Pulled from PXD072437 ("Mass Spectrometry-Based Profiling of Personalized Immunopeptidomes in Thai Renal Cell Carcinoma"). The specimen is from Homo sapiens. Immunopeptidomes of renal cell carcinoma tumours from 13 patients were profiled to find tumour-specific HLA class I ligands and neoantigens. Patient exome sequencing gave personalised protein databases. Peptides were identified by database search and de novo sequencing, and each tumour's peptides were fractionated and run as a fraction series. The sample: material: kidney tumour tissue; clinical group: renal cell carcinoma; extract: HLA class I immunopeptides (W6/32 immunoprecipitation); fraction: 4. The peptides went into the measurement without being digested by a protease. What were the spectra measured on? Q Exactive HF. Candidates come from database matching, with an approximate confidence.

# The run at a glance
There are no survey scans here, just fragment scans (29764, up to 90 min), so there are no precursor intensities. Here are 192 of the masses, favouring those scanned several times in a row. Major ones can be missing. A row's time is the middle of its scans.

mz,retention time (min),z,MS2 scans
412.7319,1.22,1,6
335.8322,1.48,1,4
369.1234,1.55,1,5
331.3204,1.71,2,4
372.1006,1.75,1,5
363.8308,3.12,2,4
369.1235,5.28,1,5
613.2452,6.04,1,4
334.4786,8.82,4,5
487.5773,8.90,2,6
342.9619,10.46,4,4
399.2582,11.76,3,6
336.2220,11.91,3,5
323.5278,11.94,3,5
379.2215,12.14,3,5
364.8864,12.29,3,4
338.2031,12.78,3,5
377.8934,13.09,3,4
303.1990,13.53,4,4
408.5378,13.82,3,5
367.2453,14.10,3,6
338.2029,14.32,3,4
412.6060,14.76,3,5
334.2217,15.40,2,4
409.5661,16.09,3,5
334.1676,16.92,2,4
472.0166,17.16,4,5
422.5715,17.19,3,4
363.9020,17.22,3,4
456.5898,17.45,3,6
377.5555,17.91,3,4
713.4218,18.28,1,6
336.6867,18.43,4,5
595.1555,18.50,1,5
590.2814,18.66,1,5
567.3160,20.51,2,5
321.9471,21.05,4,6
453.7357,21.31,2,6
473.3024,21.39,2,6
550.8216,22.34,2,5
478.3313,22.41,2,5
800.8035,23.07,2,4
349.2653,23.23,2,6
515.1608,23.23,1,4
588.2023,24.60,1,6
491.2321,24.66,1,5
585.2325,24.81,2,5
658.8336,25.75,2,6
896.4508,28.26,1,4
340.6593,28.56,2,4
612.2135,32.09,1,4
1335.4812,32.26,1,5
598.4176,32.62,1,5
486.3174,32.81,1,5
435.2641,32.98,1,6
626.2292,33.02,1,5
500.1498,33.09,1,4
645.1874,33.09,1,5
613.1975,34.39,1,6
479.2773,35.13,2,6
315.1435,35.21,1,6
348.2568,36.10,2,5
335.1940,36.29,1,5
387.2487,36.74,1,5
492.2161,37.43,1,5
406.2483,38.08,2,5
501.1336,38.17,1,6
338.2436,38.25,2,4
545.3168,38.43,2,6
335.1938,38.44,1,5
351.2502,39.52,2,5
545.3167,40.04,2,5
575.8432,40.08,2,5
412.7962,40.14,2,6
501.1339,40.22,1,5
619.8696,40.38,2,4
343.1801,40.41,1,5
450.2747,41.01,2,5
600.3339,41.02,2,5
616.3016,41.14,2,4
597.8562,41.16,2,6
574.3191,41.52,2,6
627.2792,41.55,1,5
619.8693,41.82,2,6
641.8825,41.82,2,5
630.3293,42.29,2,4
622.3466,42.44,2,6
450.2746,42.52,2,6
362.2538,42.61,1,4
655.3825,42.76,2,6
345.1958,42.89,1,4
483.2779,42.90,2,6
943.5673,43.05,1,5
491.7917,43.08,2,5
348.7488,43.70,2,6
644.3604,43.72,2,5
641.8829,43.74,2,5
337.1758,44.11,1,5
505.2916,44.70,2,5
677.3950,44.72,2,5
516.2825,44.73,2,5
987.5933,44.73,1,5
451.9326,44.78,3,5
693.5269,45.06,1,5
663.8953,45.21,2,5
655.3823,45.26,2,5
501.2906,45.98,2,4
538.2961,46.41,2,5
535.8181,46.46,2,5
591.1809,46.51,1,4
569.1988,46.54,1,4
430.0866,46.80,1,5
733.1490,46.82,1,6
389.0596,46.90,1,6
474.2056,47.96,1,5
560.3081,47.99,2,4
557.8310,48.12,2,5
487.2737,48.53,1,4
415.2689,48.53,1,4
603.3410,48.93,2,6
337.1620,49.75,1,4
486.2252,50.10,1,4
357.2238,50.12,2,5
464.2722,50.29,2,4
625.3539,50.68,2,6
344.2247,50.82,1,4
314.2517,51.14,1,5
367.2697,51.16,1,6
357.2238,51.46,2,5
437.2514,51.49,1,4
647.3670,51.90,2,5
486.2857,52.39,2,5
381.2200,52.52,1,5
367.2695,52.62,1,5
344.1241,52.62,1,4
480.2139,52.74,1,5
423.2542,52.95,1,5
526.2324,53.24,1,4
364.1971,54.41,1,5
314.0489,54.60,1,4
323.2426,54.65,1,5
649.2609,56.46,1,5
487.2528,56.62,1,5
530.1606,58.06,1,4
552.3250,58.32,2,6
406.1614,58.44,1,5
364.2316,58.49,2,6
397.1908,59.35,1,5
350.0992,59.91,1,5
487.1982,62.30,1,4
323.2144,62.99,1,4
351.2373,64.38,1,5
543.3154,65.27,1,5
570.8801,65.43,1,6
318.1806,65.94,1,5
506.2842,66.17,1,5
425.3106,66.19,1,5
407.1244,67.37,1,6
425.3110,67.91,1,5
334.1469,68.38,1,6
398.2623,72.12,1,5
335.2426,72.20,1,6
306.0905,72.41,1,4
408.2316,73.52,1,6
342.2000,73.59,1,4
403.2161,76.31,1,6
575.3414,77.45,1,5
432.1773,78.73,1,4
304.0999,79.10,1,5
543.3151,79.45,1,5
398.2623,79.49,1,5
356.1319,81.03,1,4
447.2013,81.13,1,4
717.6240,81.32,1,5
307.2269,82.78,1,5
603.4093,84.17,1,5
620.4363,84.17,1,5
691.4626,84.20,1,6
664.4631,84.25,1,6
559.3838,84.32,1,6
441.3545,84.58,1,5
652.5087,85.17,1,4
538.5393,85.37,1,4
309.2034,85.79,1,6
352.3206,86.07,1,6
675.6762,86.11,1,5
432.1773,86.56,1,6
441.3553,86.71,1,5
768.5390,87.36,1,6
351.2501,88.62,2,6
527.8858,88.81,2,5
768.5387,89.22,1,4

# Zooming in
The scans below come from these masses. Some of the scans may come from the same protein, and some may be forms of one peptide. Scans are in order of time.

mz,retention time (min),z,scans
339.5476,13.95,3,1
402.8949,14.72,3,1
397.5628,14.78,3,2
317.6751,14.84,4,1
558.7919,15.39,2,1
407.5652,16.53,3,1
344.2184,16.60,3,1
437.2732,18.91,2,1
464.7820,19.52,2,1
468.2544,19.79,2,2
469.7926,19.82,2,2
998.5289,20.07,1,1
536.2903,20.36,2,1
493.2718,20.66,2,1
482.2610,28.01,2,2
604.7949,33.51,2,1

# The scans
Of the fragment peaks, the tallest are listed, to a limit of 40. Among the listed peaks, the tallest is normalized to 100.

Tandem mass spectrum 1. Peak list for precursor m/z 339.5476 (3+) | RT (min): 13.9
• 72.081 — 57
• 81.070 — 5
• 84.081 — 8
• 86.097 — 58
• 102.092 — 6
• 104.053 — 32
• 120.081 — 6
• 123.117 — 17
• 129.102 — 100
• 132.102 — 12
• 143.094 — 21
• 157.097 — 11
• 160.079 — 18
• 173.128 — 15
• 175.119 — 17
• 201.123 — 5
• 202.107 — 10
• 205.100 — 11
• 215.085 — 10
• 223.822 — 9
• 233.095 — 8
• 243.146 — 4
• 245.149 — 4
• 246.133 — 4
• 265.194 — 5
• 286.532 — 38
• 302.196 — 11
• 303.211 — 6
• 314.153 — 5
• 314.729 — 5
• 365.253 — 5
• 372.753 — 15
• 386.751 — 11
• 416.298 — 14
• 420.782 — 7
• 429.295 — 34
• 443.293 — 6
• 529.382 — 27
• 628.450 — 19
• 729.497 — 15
Peptide: GVMTVLIKR
Assignment confidence: confident
Also possible: none close
Fragment annotation: 175.119: y1 | 303.211: y2 | 416.298: y3 | 529.382: y4 | 265.194: y4(2+) | 628.450: y5 | 314.729: y5(2+) | 729.497: y6 | 365.253: y6(2+) | 157.097: b2 | 129.102: a2 | 173.128: internal TV-28 | 201.123: internal TV | 205.100: internal MT-28 | 215.085: internal MT-18 | 233.095: internal MT | 72.081: V immonium | 84.081: K-17 immonium | 86.097: L/I immonium | 104.053: M immonium

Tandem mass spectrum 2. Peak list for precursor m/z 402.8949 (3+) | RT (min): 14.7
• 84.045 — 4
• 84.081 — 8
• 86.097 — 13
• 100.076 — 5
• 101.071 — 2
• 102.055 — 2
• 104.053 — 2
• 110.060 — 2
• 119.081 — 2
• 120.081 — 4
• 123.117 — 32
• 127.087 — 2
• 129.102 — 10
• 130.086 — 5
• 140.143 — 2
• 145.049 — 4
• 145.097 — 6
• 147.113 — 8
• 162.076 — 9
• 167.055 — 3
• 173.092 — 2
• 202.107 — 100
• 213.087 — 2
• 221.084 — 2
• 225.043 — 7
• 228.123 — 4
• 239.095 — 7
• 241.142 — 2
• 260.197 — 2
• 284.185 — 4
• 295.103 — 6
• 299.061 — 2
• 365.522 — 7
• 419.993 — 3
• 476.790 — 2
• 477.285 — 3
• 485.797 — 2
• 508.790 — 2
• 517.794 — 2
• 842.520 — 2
Peptide: ATQM(ox)VRMILK
Assignment confidence: tentative
Also possible: ATQMVRM(ox)ILK - doubtful
Fragment annotation, taking the likeliest candidate: 147.113: y1 | 260.197: y2 | 517.794: y8(2+) | 173.092: b2 | 129.102: y1-18 | 130.086: y1-17 | 485.797: y8-64(2+) | 145.097: a2 | 84.045: Q-17 immonium | 84.081: K-17 immonium | 86.097: L/I immonium | 101.071: Q immonium | 104.053: M immonium

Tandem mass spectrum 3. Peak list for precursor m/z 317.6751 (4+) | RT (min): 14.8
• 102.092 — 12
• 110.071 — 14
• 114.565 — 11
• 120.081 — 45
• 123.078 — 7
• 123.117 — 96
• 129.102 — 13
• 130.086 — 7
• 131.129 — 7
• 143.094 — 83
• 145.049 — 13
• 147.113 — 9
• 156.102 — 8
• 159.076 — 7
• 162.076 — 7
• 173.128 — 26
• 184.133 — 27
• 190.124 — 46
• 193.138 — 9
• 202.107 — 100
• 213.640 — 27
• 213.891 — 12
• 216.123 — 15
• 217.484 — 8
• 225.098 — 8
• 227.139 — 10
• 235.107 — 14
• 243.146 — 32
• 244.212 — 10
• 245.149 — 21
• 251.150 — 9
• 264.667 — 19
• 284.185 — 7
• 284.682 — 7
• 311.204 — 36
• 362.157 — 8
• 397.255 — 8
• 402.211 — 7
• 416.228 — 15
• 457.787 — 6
Peptide: ASIDFLSHHLK
Assignment confidence: fairly confident
Also possible: none close
Fragment annotation: 147.113: y1 | 397.255: y3 | 159.076: b2 | 129.102: y1-18 | 130.086: y1-17 | 110.071: H immonium | 120.081: F immonium

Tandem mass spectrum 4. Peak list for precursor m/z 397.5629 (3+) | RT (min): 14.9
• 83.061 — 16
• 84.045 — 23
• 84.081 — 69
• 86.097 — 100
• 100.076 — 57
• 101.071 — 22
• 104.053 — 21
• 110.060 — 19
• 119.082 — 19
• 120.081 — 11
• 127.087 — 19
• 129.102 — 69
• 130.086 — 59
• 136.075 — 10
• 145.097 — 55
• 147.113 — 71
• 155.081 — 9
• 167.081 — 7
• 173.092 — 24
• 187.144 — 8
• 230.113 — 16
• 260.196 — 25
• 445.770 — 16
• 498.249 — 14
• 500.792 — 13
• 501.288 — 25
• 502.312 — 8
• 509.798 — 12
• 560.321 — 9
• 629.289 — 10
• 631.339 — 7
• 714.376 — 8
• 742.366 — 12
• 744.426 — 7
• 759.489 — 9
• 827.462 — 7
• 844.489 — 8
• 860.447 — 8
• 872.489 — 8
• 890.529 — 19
Peptide: ATQMVRMILK
Assignment confidence: confident
Also possible: none close
Fragment annotation: 147.113: y1 | 260.196: y2 | 187.144: y3(2+) | 759.489: y6 | 890.529: y7 | 445.770: y7(2+) | 509.798: y8(2+) | 560.321: y9(2+) | 173.092: b2 | 129.102: y1-18 | 130.086: y1-17 | 501.288: y8-17(2+) | 155.081: b2-18 | 145.097: a2 | 230.113: internal TQ | 84.045: Q-17 immonium | 84.081: K-17 immonium | 86.097: L/I immonium | 101.071: Q immonium | 104.053: M immonium

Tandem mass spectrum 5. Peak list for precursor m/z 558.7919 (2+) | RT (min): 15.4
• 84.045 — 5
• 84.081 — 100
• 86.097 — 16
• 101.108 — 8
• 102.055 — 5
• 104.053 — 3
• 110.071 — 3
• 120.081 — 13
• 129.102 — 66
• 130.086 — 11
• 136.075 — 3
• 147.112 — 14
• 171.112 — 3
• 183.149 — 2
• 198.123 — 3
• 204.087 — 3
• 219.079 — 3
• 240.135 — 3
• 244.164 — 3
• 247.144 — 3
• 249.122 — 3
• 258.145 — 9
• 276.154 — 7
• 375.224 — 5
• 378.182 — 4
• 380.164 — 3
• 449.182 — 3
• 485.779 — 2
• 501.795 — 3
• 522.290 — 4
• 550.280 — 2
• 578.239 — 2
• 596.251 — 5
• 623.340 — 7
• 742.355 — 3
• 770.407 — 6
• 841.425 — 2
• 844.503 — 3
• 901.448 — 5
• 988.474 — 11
Peptide: KSMFTFVEK
Assignment confidence: confident
Also possible: none close
Fragment annotation: 147.112: y1 | 276.154: y2 | 375.224: y3 | 522.290: y4 | 623.340: y5 | 770.407: y6 | 901.448: y7 | 988.474: y8 | 742.355: b6 | 841.425: b7 | 129.102: y1-18 | 130.086: y1-17 | 258.145: y2-18 | 198.123: b2-18 | 101.108: a1 | 550.280: precursor-17(2+) | 380.164: internal MFT | 84.045: E-18 immonium | 84.081: K-17 immonium | 102.055: E immonium | 104.053: M immonium | 120.081: F immonium

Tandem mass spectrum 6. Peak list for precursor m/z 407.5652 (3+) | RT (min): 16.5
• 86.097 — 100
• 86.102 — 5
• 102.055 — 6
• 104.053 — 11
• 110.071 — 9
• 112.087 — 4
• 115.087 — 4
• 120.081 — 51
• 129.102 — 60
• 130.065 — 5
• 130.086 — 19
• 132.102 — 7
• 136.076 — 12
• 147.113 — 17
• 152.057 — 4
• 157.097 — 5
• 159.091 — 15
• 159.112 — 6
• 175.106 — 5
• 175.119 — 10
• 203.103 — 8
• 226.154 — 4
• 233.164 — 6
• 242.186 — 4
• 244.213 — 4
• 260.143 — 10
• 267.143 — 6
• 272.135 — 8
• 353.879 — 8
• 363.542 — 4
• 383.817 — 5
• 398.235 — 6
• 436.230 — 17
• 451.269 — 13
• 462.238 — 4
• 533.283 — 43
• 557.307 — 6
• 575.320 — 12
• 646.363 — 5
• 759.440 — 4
Peptide: TTMKIIPFNR
Assignment confidence: confident
Also possible: none close
Fragment annotation: 175.119: y1 | 436.230: y3 | 533.283: y4 | 267.143: y4(2+) | 646.363: y5 | 203.103: b2 | 462.238: b4 | 575.320: b5 | 272.135: y2-17 | 557.307: b5-18 | 175.106: a2 | 242.186: internal KI | 260.143: internal MK | 86.097: L/I immonium | 104.053: M immonium | 112.087: R-17 immonium | 120.081: F immonium

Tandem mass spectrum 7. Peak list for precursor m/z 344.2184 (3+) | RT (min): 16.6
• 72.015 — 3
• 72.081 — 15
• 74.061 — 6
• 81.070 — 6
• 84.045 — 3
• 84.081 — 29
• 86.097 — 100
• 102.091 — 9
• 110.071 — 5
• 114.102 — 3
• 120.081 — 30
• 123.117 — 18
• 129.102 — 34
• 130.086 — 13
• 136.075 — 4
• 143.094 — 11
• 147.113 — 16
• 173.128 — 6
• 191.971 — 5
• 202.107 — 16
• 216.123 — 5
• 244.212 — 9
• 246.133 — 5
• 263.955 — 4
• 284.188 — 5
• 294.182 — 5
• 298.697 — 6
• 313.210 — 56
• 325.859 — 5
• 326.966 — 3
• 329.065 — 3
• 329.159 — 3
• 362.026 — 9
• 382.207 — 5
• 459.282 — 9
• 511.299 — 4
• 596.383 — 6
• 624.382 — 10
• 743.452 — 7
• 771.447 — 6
Peptide: LSGPRLLFK
Assignment confidence: confident
Also possible: none close
Fragment annotation: 147.113: y1 | 74.061: y1(2+) | 294.182: y2 | 459.282: y8(2+) | 511.299: b5 | 624.382: b6 | 129.102: y1-18 | 130.086: y1-17 | 173.128: a2 | 84.081: K-17 immonium | 86.097: L/I immonium | 120.081: F immonium

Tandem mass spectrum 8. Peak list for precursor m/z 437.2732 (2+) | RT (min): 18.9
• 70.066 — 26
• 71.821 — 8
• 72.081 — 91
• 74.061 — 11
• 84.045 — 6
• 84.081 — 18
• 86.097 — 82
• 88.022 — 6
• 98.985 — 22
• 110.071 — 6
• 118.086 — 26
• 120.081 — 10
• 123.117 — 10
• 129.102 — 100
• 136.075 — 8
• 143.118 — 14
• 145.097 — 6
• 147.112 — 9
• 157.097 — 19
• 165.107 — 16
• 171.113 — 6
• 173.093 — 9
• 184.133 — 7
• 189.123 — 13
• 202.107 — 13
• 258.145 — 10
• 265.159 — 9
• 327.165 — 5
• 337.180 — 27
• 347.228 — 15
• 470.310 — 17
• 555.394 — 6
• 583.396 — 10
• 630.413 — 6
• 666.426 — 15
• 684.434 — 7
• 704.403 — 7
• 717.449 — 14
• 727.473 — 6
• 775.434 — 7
Peptide: GVSGLISLK
Assignment confidence: fairly confident
Also possible: none close
Fragment annotation: 147.112: y1 | 347.228: y3 | 630.413: y6 | 717.449: y7 | 157.097: b2 | 129.102: a2 | 143.118: internal GL-28 | 171.113: internal GL | 258.145: internal SGL | 72.081: V immonium | 84.081: K-17 immonium | 86.097: L/I immonium

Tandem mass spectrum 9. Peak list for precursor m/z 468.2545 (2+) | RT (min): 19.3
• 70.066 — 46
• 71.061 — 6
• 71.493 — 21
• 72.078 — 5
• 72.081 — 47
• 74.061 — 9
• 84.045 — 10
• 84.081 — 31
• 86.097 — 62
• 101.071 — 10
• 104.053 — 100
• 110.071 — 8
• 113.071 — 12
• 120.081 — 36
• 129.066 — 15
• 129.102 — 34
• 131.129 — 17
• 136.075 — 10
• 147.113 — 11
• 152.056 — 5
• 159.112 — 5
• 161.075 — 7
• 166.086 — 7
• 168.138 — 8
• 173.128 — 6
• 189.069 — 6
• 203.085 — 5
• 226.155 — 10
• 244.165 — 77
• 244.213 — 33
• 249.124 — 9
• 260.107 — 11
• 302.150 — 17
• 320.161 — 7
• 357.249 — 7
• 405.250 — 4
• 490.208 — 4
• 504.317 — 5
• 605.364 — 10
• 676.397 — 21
Peptide: AGMATFLPK
Assignment confidence: confident
Also possible: none close
Fragment annotation: 147.113: y1 | 244.165: y2 | 357.249: y3 | 504.317: y4 | 605.364: y5 | 676.397: y6 | 129.066: b2 | 260.107: b3 | 129.102: y1-18 | 226.155: y2-18 | 101.071: a2 | 161.075: internal GM-28 | 189.069: internal GM | 203.085: internal MA | 249.124: internal TF | 302.150: internal ATF-18 | 320.161: internal ATF | 70.066: P immonium | 74.061: T immonium | 84.081: K-17 immonium | 86.097: L/I immonium | 104.053: M immonium | 120.081: F immonium

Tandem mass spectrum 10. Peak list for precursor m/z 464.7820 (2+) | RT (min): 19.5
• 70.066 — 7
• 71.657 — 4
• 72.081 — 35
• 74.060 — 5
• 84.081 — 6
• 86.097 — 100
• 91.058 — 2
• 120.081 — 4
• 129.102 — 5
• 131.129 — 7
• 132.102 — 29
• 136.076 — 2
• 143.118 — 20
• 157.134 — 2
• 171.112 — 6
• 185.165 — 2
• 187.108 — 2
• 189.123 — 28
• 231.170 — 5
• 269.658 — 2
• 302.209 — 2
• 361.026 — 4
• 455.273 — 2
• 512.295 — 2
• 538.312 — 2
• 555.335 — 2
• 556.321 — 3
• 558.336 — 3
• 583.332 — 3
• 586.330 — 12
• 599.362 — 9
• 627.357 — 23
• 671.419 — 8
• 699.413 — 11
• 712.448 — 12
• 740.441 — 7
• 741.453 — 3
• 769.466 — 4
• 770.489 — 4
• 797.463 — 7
Peptide: ARNLTALGL
Assignment confidence: confident
Also possible: none close
Fragment annotation: 132.102: y1 | 189.123: y2 | 302.209: y3 | 455.273: b4 | 556.321: b5 | 627.357: b6 | 740.441: b7 | 797.463: b8 | 171.112: y2-18 | 538.312: b5-18 | 269.658: b5-18(2+) | 599.362: a6 | 712.448: a7 | 769.466: a8 | 74.060: T immonium | 86.097: L/I immonium

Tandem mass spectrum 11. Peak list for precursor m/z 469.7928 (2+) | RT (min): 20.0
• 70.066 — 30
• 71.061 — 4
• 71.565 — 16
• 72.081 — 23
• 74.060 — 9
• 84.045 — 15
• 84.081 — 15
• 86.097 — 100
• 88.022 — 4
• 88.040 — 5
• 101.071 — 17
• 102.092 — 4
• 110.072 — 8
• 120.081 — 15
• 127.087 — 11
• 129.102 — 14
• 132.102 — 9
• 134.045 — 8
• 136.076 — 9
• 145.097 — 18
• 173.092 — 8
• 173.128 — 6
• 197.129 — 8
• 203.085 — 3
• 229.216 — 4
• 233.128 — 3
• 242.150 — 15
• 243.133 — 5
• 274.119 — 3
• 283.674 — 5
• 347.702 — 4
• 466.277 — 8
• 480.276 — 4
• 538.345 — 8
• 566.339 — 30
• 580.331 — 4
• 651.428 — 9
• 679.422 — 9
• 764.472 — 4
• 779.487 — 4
Peptide: ARIPGALQI
Assignment confidence: fairly confident
Also possible: none close
Fragment annotation: 132.102: y1 | 566.339: b6 | 283.674: b6(2+) | 679.422: b7 | 242.150: y2-18 | 243.133: y2-17 | 538.345: a6 | 651.428: a7 | 70.066: P immonium | 84.045: Q-17 immonium | 86.097: L/I immonium | 101.071: Q immonium

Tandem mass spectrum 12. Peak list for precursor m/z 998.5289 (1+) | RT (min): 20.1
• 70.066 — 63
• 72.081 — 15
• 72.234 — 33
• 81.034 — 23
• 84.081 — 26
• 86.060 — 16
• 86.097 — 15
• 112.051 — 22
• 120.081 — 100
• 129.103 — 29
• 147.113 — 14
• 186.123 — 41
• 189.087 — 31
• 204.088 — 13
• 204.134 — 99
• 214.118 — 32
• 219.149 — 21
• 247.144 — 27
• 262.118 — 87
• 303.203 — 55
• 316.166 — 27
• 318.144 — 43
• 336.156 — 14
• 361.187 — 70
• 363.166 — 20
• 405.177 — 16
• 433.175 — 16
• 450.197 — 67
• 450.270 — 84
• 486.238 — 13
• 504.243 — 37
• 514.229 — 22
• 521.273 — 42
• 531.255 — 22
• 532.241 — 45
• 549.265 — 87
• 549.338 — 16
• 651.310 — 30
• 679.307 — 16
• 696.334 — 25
Peptide: STFNVFVGK
Assignment confidence: confident
Also possible: none close
Fragment annotation: 147.113: y1 | 204.134: y2 | 303.203: y3 | 450.270: y4 | 549.338: y5 | 189.087: b2 | 336.156: b3 | 450.197: b4 | 549.265: b5 | 696.334: b6 | 129.103: y1-18 | 186.123: y2-18 | 433.175: b4-17 | 531.255: b5-18 | 532.241: b5-17 | 679.307: b6-17 | 521.273: a5 | 214.118: internal NV | 219.149: internal VF-28 | 247.144: internal VF | 262.118: internal FN | 361.187: internal FNV | 363.166: internal TFN | 72.081: V immonium | 84.081: K-17 immonium | 120.081: F immonium

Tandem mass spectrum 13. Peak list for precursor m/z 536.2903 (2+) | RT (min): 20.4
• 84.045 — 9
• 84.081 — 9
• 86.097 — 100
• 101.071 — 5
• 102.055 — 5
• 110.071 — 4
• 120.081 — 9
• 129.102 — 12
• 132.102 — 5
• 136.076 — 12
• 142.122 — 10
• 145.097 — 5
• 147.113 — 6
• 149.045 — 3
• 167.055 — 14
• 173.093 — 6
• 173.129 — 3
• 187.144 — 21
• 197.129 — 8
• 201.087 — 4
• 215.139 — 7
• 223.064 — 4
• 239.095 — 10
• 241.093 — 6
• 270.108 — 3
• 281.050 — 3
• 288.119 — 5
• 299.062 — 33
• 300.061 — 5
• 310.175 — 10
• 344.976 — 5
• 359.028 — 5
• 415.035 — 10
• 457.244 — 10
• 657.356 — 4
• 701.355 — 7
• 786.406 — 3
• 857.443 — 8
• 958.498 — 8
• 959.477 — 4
Peptide: ITAESIFYK
Assignment confidence: confident
Also possible: none close
Fragment annotation: 147.113: y1 | 310.175: y2 | 457.244: y3 | 657.356: y5 | 786.406: y6 | 857.443: y7 | 958.498: y8 | 215.139: b2 | 129.102: y1-18 | 197.129: b2-18 | 187.144: a2 | 145.097: internal TA-28 | 173.093: internal TA | 201.087: internal AE | 270.108: internal AES-18 | 288.119: internal AES | 84.045: E-18 immonium | 84.081: K-17 immonium | 86.097: L/I immonium | 102.055: E immonium | 120.081: F immonium | 136.076: Y immonium

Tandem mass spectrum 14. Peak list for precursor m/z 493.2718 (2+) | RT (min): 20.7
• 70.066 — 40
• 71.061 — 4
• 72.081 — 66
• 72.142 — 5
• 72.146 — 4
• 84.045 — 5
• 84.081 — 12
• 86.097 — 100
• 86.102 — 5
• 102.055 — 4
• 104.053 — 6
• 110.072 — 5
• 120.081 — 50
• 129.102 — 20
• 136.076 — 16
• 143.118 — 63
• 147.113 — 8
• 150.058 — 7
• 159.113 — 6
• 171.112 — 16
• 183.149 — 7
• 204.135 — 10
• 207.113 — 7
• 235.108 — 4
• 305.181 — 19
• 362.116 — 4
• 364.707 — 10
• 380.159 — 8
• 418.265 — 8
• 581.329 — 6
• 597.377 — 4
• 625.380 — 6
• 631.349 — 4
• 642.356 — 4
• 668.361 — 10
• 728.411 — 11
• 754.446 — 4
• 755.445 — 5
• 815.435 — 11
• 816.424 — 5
Peptide: AVFSYLTGK
Assignment confidence: confident
Also possible: none close
Fragment annotation: 147.113: y1 | 204.135: y2 | 305.181: y3 | 418.265: y4 | 581.329: y5 | 668.361: y6 | 815.435: y7 | 171.112: b2 | 129.102: y1-18 | 143.118: a2 | 207.113: internal FS-28 | 235.108: internal FS | 72.081: V immonium | 84.081: K-17 immonium | 86.097: L/I immonium | 120.081: F immonium | 136.076: Y immonium

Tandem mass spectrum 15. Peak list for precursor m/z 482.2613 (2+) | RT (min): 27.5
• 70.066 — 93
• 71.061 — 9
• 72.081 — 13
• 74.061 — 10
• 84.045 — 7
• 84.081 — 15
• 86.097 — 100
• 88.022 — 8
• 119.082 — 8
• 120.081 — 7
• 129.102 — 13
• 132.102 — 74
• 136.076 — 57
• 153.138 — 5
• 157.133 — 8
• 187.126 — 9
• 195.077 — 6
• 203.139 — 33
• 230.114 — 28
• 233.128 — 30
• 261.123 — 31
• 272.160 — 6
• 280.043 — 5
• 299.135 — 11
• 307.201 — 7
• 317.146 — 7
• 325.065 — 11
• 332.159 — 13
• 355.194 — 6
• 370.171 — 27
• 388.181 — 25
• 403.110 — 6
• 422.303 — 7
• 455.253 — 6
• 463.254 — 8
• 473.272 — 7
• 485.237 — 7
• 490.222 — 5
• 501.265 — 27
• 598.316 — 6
Peptide: TQSAIPYAL
Assignment confidence: confident
Also possible: none close
Fragment annotation: 132.102: y1 | 203.139: y2 | 463.254: y4 | 230.114: b2 | 317.146: b3 | 388.181: b4 | 501.265: b5 | 598.316: b6 | 299.135: b3-18 | 370.171: b4-18 | 74.061: a1 | 473.272: a5 | 233.128: internal PY-28 | 261.123: internal PY | 272.160: internal SAI | 332.159: internal PYA | 70.066: P immonium | 84.045: Q-17 immonium | 86.097: L/I immonium | 136.076: Y immonium

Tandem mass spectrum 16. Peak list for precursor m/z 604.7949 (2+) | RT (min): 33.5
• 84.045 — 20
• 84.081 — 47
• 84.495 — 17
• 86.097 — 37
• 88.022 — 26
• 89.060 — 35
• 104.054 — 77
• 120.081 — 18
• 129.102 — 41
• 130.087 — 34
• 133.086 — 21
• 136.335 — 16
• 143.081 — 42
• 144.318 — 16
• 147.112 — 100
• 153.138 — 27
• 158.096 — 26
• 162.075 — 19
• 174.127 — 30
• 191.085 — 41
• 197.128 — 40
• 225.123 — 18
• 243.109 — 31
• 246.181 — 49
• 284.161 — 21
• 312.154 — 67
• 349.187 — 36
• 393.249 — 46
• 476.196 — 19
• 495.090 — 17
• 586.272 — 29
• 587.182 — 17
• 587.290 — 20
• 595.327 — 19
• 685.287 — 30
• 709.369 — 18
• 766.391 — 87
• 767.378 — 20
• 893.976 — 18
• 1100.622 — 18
Peptide: (pyro)-QLSMGNAMFVK
Assignment confidence: confident
Also possible: none close
Fragment annotation: 147.112: y1 | 246.181: y2 | 393.249: y3 | 595.327: y5 | 709.369: y6 | 766.391: y7 | 225.123: b2 | 312.154: b3 | 129.102: y1-18 | 130.087: y1-17 | 84.045: a1 | 197.128: a2 | 284.161: a3 | 243.109: internal GNA | 84.081: K-17 immonium | 86.097: L/I immonium | 104.054: M immonium | 120.081: F immonium

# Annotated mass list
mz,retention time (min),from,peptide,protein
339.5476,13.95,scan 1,GVMTVLIKR,HSPA8
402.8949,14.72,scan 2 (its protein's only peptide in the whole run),ATQM(ox)VRMILK (site uncertain),CCT5 (rests on one peptide)
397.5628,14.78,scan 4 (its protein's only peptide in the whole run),ATQMVRMILK,CCT5 (rests on one peptide)
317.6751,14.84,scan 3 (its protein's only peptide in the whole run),ASIDFLSHHLK,IRS2 (rests on one peptide)
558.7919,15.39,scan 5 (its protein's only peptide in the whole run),KSMFTFVEK,SYNPO (rests on one peptide)
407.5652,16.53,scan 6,TTMKIIPFNR,FGG
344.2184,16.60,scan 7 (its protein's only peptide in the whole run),LSGPRLLFK,PNRC2 (rests on one peptide)
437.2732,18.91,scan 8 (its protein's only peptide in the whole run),GVSGLISLK,FMO2 (rests on one peptide)
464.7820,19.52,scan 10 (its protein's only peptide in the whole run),ARNLTALGL,ATIC (rests on one peptide)
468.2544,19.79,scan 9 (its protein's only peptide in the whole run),AGMATFLPK,SLCO2B1 (rests on one peptide)
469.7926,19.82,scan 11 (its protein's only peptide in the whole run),ARIPGALQI,RTL6 (rests on one peptide)
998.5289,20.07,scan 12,STFNVFVGK,FKBP9
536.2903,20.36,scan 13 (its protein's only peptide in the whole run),ITAESIFYK,GATAD1 (rests on one peptide)
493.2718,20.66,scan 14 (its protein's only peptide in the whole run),AVFSYLTGK,NUP98 (rests on one peptide)
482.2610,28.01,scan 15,TQSAIPYAL,FGG
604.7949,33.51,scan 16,(pyro)-QLSMGNAMFVK,SERPINA3

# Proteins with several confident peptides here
- Scans 6 and 15: 2 peptides of Fibrinogen gamma chain (FGG, P02679). These scans cover residues 264-272 and 408-417 of its 453 residues.